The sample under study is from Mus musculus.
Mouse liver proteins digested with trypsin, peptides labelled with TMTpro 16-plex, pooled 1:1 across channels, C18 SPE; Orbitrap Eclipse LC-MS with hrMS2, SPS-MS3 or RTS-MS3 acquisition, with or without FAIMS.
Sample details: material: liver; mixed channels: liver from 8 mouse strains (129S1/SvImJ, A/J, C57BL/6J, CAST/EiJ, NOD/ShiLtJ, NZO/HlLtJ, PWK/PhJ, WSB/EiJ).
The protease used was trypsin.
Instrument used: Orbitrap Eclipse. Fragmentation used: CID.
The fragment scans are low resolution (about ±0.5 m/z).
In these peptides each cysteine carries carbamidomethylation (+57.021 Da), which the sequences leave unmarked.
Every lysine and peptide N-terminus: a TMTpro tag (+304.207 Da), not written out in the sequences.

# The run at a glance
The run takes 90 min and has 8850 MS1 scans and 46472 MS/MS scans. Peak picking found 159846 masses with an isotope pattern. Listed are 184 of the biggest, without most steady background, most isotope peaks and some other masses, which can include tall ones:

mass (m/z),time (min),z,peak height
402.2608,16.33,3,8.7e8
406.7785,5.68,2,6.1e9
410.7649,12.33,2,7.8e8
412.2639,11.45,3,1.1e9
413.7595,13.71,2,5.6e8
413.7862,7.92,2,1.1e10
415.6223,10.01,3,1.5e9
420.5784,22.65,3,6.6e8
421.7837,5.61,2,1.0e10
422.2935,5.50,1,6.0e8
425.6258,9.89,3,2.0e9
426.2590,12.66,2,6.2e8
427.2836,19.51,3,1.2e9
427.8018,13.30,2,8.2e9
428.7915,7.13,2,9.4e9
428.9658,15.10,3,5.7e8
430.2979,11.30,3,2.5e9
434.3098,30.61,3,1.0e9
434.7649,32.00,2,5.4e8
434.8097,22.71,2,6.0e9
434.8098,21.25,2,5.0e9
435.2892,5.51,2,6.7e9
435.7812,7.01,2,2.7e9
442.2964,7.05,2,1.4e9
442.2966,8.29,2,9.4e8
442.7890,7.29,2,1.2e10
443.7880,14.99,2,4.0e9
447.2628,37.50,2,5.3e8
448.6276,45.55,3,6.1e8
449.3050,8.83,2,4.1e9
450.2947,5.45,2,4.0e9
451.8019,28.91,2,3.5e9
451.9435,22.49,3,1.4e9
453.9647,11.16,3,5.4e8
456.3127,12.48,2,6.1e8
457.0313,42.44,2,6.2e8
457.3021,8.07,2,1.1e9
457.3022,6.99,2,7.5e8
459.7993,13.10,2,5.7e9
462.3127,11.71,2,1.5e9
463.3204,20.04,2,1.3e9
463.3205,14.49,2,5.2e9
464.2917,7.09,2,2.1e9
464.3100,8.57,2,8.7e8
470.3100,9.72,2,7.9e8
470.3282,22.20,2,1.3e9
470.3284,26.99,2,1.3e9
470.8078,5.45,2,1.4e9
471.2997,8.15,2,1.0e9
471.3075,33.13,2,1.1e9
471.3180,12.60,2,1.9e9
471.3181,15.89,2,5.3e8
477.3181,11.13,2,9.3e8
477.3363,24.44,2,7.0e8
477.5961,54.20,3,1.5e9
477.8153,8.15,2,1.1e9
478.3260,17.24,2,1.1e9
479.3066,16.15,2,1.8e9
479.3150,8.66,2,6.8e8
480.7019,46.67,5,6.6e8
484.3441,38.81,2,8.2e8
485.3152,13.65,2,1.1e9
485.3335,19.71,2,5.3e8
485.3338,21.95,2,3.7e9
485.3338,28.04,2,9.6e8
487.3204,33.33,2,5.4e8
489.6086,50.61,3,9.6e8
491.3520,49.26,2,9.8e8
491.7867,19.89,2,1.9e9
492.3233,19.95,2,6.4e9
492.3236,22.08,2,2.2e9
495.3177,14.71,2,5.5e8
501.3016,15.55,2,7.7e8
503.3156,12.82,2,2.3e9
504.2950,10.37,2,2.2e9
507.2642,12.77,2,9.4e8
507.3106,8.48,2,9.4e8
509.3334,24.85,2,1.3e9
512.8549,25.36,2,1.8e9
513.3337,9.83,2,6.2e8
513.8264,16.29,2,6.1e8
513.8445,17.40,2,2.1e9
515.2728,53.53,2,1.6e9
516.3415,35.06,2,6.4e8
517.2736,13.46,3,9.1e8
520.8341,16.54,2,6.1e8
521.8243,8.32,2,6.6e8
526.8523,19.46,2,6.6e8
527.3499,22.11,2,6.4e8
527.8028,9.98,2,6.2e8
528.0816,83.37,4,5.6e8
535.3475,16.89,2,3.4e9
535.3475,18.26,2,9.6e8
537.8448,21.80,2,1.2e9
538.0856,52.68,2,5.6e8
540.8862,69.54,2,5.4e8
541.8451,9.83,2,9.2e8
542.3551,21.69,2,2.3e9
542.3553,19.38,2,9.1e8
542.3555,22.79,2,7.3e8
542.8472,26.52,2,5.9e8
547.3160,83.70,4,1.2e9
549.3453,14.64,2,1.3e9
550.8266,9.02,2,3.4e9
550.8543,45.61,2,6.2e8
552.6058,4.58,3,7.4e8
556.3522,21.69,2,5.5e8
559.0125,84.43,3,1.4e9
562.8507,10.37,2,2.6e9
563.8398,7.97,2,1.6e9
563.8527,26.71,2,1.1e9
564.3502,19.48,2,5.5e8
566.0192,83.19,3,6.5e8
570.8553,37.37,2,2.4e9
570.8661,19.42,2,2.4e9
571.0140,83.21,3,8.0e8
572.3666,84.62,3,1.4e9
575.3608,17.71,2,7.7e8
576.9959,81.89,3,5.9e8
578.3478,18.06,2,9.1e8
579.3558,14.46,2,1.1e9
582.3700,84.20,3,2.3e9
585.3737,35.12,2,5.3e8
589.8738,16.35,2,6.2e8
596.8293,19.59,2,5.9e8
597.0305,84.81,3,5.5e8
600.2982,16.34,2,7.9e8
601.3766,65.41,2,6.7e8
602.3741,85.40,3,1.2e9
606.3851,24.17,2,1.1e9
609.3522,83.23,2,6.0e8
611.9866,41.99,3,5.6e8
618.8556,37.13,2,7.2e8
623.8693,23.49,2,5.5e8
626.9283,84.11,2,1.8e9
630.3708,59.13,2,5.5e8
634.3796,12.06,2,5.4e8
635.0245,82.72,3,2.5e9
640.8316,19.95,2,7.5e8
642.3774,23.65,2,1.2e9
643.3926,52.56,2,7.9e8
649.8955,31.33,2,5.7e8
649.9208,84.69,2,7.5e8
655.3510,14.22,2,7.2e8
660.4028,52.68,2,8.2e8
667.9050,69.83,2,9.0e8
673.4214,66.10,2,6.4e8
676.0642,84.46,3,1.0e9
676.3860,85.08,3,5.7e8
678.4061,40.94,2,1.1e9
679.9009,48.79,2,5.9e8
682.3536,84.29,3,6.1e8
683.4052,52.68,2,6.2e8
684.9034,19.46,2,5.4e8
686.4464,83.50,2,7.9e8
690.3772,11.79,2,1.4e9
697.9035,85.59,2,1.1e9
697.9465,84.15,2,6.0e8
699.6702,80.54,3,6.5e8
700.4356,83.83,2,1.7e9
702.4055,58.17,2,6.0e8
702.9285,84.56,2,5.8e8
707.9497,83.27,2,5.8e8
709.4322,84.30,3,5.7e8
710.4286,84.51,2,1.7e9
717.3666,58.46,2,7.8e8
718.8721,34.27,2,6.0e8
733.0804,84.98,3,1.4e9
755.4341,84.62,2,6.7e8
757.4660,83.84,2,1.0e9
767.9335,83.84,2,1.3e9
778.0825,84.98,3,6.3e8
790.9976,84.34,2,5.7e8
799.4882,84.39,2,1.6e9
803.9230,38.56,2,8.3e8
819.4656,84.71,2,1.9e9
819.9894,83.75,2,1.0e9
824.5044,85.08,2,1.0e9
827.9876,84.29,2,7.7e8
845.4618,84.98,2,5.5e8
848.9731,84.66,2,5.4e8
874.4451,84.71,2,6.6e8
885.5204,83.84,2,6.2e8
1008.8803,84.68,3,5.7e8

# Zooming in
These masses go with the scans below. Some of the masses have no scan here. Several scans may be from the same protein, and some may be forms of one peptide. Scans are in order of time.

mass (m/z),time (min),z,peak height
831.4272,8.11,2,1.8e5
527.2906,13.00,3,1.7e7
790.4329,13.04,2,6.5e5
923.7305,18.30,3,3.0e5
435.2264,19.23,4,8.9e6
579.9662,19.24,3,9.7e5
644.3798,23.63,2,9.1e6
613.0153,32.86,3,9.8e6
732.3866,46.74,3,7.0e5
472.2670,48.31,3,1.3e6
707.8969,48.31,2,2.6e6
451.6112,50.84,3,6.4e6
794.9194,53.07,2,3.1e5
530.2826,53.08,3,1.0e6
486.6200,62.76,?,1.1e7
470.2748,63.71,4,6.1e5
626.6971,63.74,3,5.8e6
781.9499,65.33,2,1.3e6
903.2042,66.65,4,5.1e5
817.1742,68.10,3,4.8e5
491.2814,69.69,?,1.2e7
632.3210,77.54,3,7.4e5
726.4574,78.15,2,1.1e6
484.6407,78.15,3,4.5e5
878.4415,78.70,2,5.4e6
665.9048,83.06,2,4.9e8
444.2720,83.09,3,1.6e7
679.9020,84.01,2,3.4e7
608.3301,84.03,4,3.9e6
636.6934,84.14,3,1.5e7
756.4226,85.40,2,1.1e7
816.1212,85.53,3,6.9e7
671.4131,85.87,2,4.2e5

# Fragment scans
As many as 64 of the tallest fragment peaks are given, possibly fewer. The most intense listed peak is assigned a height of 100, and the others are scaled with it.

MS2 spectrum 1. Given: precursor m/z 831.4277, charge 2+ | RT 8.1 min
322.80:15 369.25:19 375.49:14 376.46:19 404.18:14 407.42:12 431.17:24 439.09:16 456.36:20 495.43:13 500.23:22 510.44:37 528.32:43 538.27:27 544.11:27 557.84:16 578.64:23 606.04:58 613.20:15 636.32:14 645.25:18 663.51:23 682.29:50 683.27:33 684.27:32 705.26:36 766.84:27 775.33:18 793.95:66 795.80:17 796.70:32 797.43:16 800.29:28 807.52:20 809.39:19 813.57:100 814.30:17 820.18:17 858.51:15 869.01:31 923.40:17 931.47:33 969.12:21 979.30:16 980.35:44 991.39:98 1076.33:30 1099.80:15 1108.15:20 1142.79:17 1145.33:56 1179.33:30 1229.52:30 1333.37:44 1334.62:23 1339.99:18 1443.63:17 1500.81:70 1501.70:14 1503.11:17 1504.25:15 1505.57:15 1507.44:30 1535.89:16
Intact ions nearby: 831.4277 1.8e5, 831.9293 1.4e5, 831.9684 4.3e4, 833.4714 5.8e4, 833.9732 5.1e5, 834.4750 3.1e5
Peptide: QSDTEDGSSK
ID confidence: 90%
Assignments:
538.27,y2+
682.29,y4+
797.43,y5+
980.35,b6+
1229.52,y9+

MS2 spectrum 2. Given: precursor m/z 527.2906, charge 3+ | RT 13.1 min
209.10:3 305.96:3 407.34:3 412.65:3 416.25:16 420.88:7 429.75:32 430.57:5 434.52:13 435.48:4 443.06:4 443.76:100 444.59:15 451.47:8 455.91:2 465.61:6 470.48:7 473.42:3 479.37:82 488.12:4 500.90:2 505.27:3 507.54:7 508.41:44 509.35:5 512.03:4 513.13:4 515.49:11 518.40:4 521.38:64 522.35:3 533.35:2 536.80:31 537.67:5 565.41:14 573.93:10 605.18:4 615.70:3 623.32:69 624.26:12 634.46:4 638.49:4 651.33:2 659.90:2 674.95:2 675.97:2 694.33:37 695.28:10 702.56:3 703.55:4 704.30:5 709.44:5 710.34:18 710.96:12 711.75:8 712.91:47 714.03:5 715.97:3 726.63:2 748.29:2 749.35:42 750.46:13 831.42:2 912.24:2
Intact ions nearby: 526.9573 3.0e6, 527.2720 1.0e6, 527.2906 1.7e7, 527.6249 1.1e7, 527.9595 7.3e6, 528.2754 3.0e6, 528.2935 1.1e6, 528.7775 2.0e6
Peptide: EVTDHADGK
ID confidence: 99%
Assignments:
416.25,y5++
443.76,b5++
451.47,y1+
479.37,b6++
505.27,a2+
508.41,y2+
509.35,y2+ 13C
515.49,y7-H2O++ or b2-H2O+
521.38,precursor-H2O+++
533.35,b2+
536.80,b7++
565.41,b8++
573.93,y8++
623.32,y3+
624.26,y3+ 13C
634.46,b3+
694.33,y4+
695.28,y4+ 13C
749.35,b4+
750.46,b4+ 13C
831.42,y5+

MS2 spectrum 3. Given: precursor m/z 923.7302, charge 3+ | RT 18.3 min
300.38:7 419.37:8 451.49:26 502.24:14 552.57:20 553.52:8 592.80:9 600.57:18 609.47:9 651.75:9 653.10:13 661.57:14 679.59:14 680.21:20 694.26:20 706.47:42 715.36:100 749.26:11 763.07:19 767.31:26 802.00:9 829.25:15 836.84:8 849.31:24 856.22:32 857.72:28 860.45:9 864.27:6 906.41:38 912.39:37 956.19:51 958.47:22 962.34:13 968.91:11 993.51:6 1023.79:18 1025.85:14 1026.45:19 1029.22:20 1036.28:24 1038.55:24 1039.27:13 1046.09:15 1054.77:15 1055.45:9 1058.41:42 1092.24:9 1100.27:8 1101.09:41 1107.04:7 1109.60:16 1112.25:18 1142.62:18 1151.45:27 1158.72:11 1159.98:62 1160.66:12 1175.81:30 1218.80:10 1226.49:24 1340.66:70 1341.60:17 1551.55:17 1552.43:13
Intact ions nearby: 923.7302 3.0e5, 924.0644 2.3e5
Peptide: DGGCCGGSGNNPNCCMSQTK
ID confidence: 99%
Assignments:
451.49,y1+
552.57,y2+
553.52,y2+ 13C
680.21,y3+
694.26,b4+
715.36,y9++
767.31,y4+ or b13-H2O++
829.25,y11++
856.22,b14++
857.72,y12++
958.47,y15++
1038.55,y16++
1055.45,b8+
1058.41,y6+
1109.60,b18++ or y17-H2O++
1112.25,b9+
1159.98,b19++
1175.81,y19++
1226.49,b10+
1340.66,b11+
1341.60,b11+ 13C
1551.55,b13+
1552.43,b13+ 13C

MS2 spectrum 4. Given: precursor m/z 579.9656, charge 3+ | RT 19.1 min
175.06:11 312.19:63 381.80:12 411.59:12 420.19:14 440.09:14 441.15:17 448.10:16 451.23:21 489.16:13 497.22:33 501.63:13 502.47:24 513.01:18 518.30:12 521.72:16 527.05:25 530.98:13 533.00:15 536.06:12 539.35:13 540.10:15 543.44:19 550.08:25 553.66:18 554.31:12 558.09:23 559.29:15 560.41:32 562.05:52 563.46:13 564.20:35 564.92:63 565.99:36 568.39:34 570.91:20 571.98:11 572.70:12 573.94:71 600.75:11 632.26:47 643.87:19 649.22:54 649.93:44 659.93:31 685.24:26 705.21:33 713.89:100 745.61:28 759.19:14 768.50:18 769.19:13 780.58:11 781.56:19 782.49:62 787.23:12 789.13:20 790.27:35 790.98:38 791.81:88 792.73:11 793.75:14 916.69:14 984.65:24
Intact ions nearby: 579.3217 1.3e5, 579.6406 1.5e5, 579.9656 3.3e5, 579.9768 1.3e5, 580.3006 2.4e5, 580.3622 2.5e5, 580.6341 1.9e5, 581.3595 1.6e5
Peptide: DIVLNGHEDEHR
ID confidence: 99%
Assignments:
175.06,y1+
312.19,y2+
411.59,y6++
420.19,b1+
440.09,y7++
441.15,y3+
497.22,y8++
553.66,y9++
573.94,precursor-H2O+++
632.26,b3+
649.22,b9++
659.93,y11++
685.24,y5+
713.89,b10++
745.61,b4+
782.49,b11++
916.69,b6+

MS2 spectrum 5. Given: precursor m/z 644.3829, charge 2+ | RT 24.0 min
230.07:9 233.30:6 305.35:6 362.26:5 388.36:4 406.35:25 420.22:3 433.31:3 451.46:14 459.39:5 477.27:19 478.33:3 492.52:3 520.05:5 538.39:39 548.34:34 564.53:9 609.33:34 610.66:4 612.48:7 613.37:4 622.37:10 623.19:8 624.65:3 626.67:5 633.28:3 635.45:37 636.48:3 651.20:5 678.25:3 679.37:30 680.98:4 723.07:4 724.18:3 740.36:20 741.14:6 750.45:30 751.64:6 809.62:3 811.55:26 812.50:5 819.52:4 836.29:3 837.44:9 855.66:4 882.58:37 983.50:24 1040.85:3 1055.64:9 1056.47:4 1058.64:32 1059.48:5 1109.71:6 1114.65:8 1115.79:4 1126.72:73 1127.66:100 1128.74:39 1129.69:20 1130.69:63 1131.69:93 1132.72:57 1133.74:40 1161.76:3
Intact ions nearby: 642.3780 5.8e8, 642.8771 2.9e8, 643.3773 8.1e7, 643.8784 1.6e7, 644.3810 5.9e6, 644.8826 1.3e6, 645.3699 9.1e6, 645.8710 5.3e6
Peptide: TAAMASK
ID confidence: 99%
Assignments:
406.35,b1+
451.46,y1+
459.39,b2-H2O+
477.27,b2+
478.33,b2+ 13C
538.39,y2+
548.34,b3+
609.33,y3+
635.45,precursor-H2O++
679.37,b4+
740.36,y4+
750.45,b5+
751.64,b5+ 13C
811.55,y5+
812.50,y5+ 13C
819.52,b6-H2O+
837.44,b6+
882.58,y6+

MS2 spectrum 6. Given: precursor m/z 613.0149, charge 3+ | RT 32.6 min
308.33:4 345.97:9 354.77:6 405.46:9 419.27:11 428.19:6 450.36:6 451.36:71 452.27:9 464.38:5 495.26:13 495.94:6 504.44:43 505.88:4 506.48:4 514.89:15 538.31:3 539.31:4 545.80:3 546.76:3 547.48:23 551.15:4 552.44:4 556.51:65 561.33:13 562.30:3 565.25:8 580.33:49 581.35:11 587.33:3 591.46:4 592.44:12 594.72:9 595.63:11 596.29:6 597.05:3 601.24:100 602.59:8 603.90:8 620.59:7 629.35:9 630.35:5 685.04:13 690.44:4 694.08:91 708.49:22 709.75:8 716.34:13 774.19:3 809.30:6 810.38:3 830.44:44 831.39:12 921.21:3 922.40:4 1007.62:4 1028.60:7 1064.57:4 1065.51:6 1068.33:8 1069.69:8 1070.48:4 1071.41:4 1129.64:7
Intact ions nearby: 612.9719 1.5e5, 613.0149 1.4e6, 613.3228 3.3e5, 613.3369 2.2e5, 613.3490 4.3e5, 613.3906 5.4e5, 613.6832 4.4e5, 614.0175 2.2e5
Peptide: NPVTNPTTQEK
ID confidence: 99%
Assignments:
354.77,y3++
405.46,y4++
419.27,b1+
451.36,y1+
452.27,y1+ 13C
464.38,b6++
495.26,y6-H2O++
504.44,y6++
514.89,b7++
556.51,b8-H2O++
561.33,y7++
565.25,b8++
580.33,y2+
581.35,y2+ 13C
587.33,a3+
629.35,b9++
685.04,b10-H2O++
690.44,y3-H2O+
694.08,b10++
708.49,y3+
716.34,b4+
830.44,b5+
831.39,b5+ 13C
1007.62,y6+
1028.60,b7+
1129.64,b8+

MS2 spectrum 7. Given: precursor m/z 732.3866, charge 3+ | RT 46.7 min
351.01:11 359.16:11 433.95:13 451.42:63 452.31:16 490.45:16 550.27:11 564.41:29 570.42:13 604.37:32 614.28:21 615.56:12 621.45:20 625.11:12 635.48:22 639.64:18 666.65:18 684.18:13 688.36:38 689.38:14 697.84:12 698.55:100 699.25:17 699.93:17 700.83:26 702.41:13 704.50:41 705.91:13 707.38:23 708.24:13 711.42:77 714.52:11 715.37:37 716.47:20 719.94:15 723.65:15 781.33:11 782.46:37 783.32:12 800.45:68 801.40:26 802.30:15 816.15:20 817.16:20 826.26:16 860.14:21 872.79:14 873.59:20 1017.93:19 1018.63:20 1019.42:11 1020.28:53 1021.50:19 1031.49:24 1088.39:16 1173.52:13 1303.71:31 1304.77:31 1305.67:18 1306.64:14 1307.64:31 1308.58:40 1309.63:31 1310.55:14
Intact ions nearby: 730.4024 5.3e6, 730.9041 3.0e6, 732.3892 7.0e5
Peptide: AGHMVPSDQGEM(ox)ALK
ID confidence: 99%
Assignments:
451.42,y1+
452.31,y1+ 13C
550.27,b8++
564.41,y2+
570.42,b3+
614.28,b9++
635.48,y3+
698.55,y10++
707.38,b11++
781.33,b12++
782.46,y4+
783.32,y4+ 13C
800.45,b5+
801.40,b5+ 13C

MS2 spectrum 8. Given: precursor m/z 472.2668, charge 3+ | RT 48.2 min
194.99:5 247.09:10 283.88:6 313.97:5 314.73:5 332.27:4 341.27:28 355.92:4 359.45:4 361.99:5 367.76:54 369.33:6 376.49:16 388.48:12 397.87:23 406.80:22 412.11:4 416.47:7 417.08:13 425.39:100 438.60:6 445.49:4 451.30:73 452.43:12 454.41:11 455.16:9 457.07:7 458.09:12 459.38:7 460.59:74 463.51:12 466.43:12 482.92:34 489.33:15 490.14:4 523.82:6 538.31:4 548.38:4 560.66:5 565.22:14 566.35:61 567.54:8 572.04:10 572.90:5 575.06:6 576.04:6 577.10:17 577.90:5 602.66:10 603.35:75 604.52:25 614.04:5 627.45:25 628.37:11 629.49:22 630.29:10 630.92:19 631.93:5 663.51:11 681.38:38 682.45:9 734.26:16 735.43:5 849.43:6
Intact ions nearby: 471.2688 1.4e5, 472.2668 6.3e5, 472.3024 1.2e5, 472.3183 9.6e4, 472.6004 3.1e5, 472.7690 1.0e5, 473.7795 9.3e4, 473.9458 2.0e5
Peptide: ALNMDDK
ID confidence: 99%
Assignments:
341.27,y3++
367.76,b4++
397.87,y4-H2O++
406.80,y4++
425.39,b5++
451.30,y1+
452.43,y1+ 13C
466.43,precursor-H2O+++
482.92,b6++
489.33,b2+
490.14,b2+ 13C
548.38,y2-H2O+
566.35,y2+
567.54,y2+ 13C
603.35,b3+
604.52,b3+ 13C
681.38,y3+
682.45,y3+ 13C
849.43,b5+

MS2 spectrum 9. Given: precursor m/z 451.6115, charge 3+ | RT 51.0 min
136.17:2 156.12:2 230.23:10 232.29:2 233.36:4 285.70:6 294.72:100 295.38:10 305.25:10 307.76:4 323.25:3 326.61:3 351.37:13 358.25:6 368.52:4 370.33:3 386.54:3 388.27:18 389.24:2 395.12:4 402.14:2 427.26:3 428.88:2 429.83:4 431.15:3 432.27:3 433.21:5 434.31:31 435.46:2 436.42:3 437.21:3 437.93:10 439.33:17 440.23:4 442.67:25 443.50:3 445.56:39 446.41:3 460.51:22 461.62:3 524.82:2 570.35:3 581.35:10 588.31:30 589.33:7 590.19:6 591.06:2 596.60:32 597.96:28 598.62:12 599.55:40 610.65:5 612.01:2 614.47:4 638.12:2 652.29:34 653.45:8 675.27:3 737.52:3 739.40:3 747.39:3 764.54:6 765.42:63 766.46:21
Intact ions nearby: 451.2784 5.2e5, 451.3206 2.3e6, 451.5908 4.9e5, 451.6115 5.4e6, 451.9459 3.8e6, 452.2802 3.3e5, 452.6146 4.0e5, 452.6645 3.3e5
Peptide: unknown

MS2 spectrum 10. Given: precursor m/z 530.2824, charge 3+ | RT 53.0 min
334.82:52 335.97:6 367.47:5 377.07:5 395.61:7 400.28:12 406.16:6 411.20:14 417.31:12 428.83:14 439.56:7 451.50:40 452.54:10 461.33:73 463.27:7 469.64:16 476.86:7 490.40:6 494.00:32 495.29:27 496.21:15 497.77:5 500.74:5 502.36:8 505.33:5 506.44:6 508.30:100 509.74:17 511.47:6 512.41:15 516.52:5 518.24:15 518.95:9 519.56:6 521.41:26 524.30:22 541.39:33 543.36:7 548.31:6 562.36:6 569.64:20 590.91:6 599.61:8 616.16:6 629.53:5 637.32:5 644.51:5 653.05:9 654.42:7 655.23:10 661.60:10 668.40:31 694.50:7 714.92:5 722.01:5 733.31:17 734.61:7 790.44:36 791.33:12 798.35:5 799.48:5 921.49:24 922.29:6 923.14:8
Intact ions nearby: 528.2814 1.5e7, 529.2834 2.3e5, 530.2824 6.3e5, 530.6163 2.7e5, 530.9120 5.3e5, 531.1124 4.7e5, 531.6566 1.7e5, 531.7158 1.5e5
Peptide: ADLEGMCGK
ID confidence: 99%
Assignments:
334.82,y3++
400.28,y4++
428.83,y5++
451.50,y1+
452.54,y1+ 13C
461.33,b6++
463.27,a2+
508.30,y2+
524.30,precursor-H2O+++
541.39,b7++
569.64,b8++
668.40,y3+
733.31,b4+
790.44,b5+
791.33,b5+ 13C
921.49,b6+
922.29,b6+ 13C

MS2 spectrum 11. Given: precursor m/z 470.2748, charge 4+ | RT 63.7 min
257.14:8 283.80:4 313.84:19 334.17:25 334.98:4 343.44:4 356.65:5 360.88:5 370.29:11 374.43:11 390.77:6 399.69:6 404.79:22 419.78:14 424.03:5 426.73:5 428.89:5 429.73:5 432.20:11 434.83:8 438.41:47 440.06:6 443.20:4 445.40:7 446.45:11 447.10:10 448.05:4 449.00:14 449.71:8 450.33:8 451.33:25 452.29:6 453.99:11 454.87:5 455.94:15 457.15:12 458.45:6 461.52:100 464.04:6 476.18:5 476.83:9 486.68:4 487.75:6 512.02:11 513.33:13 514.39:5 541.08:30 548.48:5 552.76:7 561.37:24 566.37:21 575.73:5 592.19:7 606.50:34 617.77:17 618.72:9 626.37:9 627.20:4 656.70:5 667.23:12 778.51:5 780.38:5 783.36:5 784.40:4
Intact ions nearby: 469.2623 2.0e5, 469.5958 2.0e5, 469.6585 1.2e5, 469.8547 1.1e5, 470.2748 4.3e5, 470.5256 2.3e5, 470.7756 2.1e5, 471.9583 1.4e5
Peptide: AHLIVANGMTDK
ID confidence: 99%
Assignments:
313.84,b3++
334.17,y3++
370.29,b4++
419.78,b5++
446.45,b6-H2O++
451.33,y1+
452.29,y1+ 13C
513.33,b2+
514.39,b2+ 13C
541.08,b8++
566.37,y2+
606.50,b9++
626.37,b3+
627.20,b3+ 13C
667.23,y3+

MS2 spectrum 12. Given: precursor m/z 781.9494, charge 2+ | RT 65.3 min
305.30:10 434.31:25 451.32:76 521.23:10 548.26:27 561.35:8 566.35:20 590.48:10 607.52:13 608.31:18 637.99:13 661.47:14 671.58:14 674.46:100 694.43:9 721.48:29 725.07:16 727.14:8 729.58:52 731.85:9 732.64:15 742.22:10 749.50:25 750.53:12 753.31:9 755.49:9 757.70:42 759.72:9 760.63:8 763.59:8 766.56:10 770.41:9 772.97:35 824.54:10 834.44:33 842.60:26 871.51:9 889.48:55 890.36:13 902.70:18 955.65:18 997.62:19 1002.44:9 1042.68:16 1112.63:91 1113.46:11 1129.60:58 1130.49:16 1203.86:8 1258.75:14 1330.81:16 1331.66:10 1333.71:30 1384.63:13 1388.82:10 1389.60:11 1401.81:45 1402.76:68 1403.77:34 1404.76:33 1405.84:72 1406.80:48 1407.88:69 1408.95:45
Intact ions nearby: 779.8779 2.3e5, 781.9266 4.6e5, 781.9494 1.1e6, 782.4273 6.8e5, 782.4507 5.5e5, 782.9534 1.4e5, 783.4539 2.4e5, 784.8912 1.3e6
Peptide: ESSLLYDK
ID confidence: 99%
Assignments:
434.31,b1+
451.32,y1+
521.23,b2+
566.35,y2+
608.31,b3+
721.48,b4+
729.58,y3+
772.97,precursor-H2O++
824.54,y4-H2O+
834.44,b5+
842.60,y4+
955.65,y5+
997.62,b6+
1042.68,y6+
1112.63,b7+
1113.46,b7+ 13C
1129.60,y7+
1130.49,y7+ 13C

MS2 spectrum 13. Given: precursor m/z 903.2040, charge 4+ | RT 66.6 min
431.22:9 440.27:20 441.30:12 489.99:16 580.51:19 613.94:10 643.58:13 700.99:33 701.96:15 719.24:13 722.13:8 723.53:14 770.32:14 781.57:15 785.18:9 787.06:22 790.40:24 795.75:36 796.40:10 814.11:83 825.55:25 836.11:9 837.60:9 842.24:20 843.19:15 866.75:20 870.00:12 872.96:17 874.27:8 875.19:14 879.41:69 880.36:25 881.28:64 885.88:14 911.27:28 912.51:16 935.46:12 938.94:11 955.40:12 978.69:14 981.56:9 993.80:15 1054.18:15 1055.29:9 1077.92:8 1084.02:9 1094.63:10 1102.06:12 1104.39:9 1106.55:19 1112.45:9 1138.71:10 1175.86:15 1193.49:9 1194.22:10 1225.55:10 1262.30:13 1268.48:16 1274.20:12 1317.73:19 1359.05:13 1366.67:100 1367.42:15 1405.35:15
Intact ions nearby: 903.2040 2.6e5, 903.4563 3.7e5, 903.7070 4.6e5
Peptide: KFTDEGNPEPVNNNGYSCVPSDEK
ID confidence: 90%
Assignments:
440.27,y5++
489.99,y6++
580.51,y2+
700.99,b7++
723.53,y10++
814.11,b9++
837.60,y12++
879.41,y5+
880.36,y5+ 13C
978.69,y6+
1138.71,y7+
1193.49,b16++
1225.55,y8+

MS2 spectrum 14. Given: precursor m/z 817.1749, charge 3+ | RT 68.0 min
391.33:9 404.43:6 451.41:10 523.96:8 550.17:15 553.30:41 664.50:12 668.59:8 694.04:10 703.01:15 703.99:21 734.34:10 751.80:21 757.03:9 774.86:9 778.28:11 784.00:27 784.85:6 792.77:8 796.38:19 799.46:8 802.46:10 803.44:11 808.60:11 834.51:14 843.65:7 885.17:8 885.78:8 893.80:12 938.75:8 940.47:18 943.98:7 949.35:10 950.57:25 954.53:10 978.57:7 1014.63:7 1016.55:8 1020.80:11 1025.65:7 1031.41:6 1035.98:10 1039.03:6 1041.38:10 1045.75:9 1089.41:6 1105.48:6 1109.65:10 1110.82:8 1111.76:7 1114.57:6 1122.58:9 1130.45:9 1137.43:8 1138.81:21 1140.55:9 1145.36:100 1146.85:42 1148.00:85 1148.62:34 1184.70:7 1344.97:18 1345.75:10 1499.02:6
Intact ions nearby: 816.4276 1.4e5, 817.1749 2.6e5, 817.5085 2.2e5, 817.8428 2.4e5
Peptide: RKPDVVTPNGLNVK
ID confidence: 99%
Assignments:
451.41,y1+
553.30,b4++
664.50,y3+
694.04,b7-H2O++
703.01,b7++
751.80,b8++
808.60,b9++
834.51,y5+
893.80,b2+ or b11++
950.57,b12++
1045.75,y7+
1146.85,y8+
1344.97,y10+

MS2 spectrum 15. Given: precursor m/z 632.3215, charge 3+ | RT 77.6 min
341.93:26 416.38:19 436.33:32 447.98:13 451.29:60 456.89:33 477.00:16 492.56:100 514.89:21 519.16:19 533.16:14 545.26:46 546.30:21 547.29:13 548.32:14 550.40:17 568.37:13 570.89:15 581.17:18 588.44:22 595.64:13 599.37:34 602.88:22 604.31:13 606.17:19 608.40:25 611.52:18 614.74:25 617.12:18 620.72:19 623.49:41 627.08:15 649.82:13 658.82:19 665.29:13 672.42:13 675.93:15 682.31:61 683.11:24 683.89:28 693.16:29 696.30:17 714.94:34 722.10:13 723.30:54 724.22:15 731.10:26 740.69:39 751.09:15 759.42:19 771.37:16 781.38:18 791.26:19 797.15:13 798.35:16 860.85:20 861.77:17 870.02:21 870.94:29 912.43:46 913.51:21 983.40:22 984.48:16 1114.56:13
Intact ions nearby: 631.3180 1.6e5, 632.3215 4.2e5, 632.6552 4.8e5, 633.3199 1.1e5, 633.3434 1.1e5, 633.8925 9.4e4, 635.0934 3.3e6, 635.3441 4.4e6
Peptide: MPYTDAMVHEIQR
ID confidence: 99%
Assignments:
436.33,b1+
456.89,y7++
492.56,y8++ or b6++
545.26,y4+
546.30,y4+ 13C
665.29,y5-NH3+
675.93,b9++
682.31,y5+
696.30,b3+
740.69,b10++
781.38,y6+
860.85,b12++
912.43,y7+ or b5+
983.40,b6+ or y8+
1114.56,b7+

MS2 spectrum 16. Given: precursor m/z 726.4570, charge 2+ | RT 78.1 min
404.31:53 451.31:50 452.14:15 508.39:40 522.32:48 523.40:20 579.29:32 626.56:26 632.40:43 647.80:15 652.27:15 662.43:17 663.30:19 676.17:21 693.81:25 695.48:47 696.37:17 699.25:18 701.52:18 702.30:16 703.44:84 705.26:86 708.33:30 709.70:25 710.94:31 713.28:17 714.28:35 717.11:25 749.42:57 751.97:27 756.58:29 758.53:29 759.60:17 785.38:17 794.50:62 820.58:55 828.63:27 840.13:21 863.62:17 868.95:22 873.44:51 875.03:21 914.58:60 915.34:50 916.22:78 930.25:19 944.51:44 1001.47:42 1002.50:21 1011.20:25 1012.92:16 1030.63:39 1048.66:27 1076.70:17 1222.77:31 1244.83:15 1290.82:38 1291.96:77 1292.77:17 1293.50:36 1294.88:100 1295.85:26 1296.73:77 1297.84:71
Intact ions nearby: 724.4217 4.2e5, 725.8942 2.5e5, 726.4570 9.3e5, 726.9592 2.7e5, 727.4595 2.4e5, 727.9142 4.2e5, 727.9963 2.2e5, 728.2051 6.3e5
Peptide: VT(fo)VAGLAGK
ID confidence: 90%
Assignments:
404.31,b1+
451.31,y1+
452.14,y1+ 13C
508.39,y2+
579.29,y3+
632.40,b3+
703.44,b4+
749.42,y5+
820.58,y6+
873.44,b6+
944.51,b7+
1001.47,b8+
1002.50,b8+ 13C
1048.66,y8+

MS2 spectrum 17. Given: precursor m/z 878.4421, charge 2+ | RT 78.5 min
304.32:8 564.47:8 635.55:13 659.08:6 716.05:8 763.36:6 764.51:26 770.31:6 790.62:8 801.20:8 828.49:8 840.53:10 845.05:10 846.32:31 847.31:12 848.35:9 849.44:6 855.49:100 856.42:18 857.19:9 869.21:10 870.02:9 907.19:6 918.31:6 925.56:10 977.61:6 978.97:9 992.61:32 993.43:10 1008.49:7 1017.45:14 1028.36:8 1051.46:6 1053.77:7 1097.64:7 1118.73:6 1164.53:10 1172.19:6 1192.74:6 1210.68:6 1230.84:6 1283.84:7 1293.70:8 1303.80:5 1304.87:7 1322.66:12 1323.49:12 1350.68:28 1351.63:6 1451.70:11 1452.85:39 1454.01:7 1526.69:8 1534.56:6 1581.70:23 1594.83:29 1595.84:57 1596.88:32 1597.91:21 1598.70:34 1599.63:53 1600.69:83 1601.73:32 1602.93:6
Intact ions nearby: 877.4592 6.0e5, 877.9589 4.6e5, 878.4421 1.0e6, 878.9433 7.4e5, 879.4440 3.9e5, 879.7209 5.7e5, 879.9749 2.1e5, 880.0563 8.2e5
Peptide: TGTAEMS(fo)SILEER
ID confidence: 60%
Could also be: TGTAEMSS(fo)ILEER 25%
The doubt is over which residue is modified.
Assignments, assuming the first:
304.32,y2+
564.47,b3+
635.55,b4+
764.51,b5+
992.61,y8+
993.43,y8+ 13C
1097.64,b8+
1210.68,b9+
1293.70,y11+
1350.68,y12+
1351.63,y12+ 13C
1452.85,b11+
1454.01,b11+ 13C
1581.70,b12+

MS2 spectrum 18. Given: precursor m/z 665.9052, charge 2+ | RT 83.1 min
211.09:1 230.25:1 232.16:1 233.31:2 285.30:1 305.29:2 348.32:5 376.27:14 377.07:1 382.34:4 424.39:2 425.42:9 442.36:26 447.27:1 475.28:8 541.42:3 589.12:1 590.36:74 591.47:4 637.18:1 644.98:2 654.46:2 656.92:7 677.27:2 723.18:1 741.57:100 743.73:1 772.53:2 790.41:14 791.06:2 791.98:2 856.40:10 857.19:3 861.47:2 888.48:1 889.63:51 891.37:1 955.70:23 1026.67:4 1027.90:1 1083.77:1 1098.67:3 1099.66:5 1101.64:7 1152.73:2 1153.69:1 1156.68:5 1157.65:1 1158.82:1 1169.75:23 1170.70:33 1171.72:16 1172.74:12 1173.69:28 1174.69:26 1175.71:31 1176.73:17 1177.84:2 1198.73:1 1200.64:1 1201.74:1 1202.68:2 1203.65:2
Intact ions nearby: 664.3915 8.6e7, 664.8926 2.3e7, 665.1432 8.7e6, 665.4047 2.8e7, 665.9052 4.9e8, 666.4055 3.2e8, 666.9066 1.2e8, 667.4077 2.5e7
Peptide: AVDSLVPIGR
ID confidence: 99%
Assignments:
348.32,a1+
376.27,b1+
377.07,b1+ 13C
425.42,y4-NH3+
442.36,y4+
475.28,b2+
541.42,y5+
590.36,b3+
591.47,b3+ 13C
654.46,y6+
656.92,precursor-H2O++
677.27,b4+
741.57,y7+
772.53,b5-H2O+
790.41,b5+
856.40,y8+
861.47,a6+
889.63,b6+
955.70,y9+
1099.66,b8+
1156.68,b9+
1157.65,b9+ 13C

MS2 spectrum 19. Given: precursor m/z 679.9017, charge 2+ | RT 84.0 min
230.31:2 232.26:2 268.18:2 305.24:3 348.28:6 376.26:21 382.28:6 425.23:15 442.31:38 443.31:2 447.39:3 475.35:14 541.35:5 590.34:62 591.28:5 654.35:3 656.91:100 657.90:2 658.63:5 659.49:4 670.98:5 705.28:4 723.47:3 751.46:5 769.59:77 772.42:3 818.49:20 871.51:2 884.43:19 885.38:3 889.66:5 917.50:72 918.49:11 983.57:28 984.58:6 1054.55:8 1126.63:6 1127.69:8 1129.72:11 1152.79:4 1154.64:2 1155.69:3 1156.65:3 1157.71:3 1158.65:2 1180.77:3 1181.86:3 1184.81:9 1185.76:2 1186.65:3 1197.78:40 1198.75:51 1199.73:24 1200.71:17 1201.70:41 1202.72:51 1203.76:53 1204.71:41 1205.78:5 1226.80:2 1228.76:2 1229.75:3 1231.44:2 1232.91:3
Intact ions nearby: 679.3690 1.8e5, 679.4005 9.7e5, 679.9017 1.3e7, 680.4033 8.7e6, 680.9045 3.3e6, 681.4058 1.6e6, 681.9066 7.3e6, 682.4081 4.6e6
Against scan 18, this peptide measures about 27.99 Da heavier. Recurring here: that scan's b1+, b2+, b3+, y4+ and y5+. Shifted by that mass: scan 18's b4+ to 705.28, b5+ to 818.49, b6+ to 917.50, b8+ to 1127.69, b9+ to 1184.81.
Peptide: AVDS(fo)LVPIGR
ID confidence: 90%
Assignments:
232.26,y2+
348.28,a1+
376.26,b1+
425.23,y4-NH3+
442.31,y4+
443.31,y4+ 13C
447.39,a2+
475.35,b2+
541.35,y5+
590.34,b3+
591.28,b3+ 13C
670.98,precursor-H2O++
705.28,b4+
751.46,y7-H2O+
769.59,y7+
818.49,b5+
884.43,y8+
885.38,y8+ 13C
917.50,b6+
918.49,b6+ 13C
983.57,y9+
984.58,y9+ 13C
1127.69,b8+
1184.81,b9+
1185.76,b9+ 13C

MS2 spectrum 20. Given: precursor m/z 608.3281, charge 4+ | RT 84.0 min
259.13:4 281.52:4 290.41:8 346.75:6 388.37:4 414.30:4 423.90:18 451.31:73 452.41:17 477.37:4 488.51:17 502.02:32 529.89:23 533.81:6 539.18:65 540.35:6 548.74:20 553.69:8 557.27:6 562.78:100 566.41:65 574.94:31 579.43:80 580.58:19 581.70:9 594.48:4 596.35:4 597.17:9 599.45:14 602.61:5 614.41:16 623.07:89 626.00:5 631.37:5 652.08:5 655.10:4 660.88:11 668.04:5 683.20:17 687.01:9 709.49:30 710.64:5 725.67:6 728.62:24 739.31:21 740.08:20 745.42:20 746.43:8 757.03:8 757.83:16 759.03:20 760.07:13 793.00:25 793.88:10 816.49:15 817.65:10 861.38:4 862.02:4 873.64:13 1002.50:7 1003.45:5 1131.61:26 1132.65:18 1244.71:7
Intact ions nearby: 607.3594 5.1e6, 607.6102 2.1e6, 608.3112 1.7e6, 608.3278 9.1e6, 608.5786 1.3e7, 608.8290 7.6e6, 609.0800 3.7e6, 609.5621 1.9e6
Peptide: FSAVHEFQNLHAMYK
ID confidence: 99%
Assignments:
423.90,b5++
451.31,y1+
452.41,y1+ 13C
477.37,y5++
488.51,b6++
533.81,y6++
539.18,b11+++ or b2+
562.78,b12+++
574.94,y11+++
596.35,y2-H2O+
614.41,y2+
683.20,b9++
709.49,b4+
710.64,b4+ 13C
728.62,y9++
739.31,b10++
745.42,y3+
746.43,y3+ 13C
793.00,y10++
816.49,y4+
817.65,y4+ 13C
861.38,y11++

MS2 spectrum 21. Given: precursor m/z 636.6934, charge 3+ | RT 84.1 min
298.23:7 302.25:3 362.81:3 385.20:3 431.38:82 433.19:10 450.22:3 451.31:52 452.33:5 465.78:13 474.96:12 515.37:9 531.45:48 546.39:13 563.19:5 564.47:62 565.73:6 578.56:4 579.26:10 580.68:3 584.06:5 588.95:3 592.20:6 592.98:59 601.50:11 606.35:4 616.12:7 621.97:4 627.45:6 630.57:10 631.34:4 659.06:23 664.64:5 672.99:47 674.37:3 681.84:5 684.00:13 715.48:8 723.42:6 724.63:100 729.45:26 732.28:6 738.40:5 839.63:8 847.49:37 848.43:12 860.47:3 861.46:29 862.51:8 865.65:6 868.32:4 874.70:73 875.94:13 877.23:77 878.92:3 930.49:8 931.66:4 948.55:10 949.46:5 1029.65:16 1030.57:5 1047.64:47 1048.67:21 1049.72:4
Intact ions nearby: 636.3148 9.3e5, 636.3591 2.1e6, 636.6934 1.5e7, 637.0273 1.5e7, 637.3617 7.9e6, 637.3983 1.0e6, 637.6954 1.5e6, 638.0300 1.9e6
Peptide: QLWDTVHCLK
ID confidence: 99%
Assignments:
362.81,y3++
431.38,y4++
433.19,b1+
451.31,y1+
452.33,y1+ 13C
465.78,b5-H2O++
474.96,b5++
515.37,b6-H2O++
531.45,y6++
546.39,b2+
564.47,y2+
588.95,y7++
592.98,b7++
672.99,b8++
681.84,y8++
715.48,b3-NH3+
724.63,y3+
729.45,b9++ or y9-H2O++
738.40,y9++
847.49,b4+
848.43,b4+ 13C
861.46,y4+
862.51,y4+ 13C
930.49,b5-H2O+
931.66,b5-H2O+ 13C
948.55,b5+
949.46,b5+ 13C
1029.65,b6-H2O+
1047.64,b6+
1048.67,b6+ 13C

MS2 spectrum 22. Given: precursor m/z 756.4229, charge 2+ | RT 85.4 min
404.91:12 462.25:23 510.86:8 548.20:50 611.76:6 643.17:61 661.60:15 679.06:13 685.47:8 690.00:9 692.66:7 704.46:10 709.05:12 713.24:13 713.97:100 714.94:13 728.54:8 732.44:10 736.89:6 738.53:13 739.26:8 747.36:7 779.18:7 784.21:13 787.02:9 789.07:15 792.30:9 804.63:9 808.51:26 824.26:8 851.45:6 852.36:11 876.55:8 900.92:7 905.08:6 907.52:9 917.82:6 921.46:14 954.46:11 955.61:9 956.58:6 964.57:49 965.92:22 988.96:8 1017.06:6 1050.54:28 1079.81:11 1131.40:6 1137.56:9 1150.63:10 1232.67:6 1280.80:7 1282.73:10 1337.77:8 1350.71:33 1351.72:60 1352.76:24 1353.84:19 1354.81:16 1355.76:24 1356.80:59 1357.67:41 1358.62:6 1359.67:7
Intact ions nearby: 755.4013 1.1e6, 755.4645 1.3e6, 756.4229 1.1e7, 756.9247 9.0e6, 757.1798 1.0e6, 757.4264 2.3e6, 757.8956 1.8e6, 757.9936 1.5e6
Peptide: GADIFLESLSR
ID confidence: 99%
Assignments:
462.25,y4+
548.20,b3+
643.17,b4-H2O+
661.60,b4+
704.46,y6+
747.36,precursor-H2O++
808.51,b5+
851.45,y7+
921.46,b6+
964.57,y8+
1050.54,b7+
1137.56,b8+
1150.63,y10+
1232.67,b9-H2O+
1337.77,b10+

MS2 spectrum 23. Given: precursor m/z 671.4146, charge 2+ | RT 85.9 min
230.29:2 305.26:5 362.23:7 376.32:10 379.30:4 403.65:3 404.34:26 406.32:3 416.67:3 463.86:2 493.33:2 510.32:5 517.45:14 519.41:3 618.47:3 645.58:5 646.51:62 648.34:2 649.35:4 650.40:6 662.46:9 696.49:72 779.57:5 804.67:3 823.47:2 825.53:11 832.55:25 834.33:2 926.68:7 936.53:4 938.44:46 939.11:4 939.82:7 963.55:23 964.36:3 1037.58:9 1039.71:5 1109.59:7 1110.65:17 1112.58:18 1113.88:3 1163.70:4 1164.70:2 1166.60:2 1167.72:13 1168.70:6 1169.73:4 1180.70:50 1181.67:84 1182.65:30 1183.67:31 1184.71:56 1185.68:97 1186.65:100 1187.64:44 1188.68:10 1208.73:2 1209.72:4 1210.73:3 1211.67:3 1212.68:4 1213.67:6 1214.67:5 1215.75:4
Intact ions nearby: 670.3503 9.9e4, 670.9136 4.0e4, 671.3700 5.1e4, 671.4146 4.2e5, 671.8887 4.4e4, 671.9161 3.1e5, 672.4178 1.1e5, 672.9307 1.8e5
Peptide: TLFLFIAGR
ID confidence: 90%
Assignments:
406.32,b1+
519.41,b2+
648.34,b3-H2O+
662.46,precursor-H2O++
779.57,b4+
823.47,y7+
926.68,b5+
936.53,y8+
1039.71,b6+
1110.65,b7+
1167.72,b8+
1168.70,b8+ 13C

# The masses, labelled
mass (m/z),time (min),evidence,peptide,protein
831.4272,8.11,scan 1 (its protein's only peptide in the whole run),QSDTEDGSSK,Ppp1r12a (rests on one peptide)
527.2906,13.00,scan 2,EVTDHADGK,Gys2
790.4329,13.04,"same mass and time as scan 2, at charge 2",EVTDHADGK,Gys2
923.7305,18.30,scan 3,DGGCCGGSGNNPNCCMSQTK,Xdh
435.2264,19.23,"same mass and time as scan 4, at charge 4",DIVLNGHEDEHR,Hsd3b3
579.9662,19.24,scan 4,DIVLNGHEDEHR,Hsd3b3
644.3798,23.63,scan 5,TAAMASK,Ugt3a1
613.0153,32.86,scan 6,NPVTNPTTQEK,Slco1b2
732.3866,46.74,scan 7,AGHMVPSDQGEM(ox)ALK,Scpep1
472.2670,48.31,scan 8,ALNMDDK,Dera
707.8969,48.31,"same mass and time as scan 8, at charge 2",ALNMDDK,Dera
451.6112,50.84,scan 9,unlabelled,-
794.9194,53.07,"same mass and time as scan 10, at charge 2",ADLEGMCGK,Xdh
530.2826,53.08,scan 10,ADLEGMCGK,Xdh
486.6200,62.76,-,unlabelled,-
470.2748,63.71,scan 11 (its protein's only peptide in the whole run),AHLIVANGMTDK,Elovl2 (rests on one peptide)
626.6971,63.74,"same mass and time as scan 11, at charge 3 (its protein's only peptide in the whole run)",AHLIVANGMTDK,Elovl2 (rests on one peptide)
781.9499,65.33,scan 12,ESSLLYDK,Erap1
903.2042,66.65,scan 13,KFTDEGNPEPVNNNGYSCVPSDEK,Slco1b2
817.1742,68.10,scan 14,RKPDVVTPNGLNVK,Gys2
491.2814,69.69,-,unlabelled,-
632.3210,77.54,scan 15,MPYTDAMVHEIQR,Cyp2c55
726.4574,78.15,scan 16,VT(fo)VAGLAGK,Park7
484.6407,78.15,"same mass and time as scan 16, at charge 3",VT(fo)VAGLAGK,Park7
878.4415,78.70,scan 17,TGTAEMS(fo)SILEER (site uncertain),Atp5f1a
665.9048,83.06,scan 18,AVDSLVPIGR,Atp5f1a
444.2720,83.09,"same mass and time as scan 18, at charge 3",AVDSLVPIGR,Atp5f1a
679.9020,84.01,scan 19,AVDS(fo)LVPIGR,Atp5f1a
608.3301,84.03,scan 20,FSAVHEFQNLHAMYK,Gys2
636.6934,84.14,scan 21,QLWDTVHCLK,Gys2
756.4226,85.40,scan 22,GADIFLESLSR,Gys2
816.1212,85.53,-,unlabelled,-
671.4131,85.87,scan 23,TLFLFIAGR,Gys2

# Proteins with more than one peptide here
- Scans 2, 14, 20, 21, 22 and 23: 6 peptides of Glycogen [starch] synthase, liver (Gys2, Q8VCB3). These scans cover residues 165-173, 272-285, 287-301, 323-331, 338-348 and 388-397 of its 704 residues.
- Scans 3 and 10: 2 peptides of Xanthine dehydrogenase/oxidase (Xdh, Q00519). These scans cover residues 168-187 and 532-540 of its 1335 residues.
- Scans 6 and 13: 2 peptides of Solute carrier organic anion transporter family member 1B2 (Slco1b2, Q9JJL3). These scans cover residues 301-311 and 660-683 of its 689 residues.
- Scans 17, 18 and 19: 2 peptides of ATP synthase F(1) complex subunit alpha, mitochondrial (Atp5f1a, Q03265). These scans cover residues 46-58 and 195-204 of its 553 residues.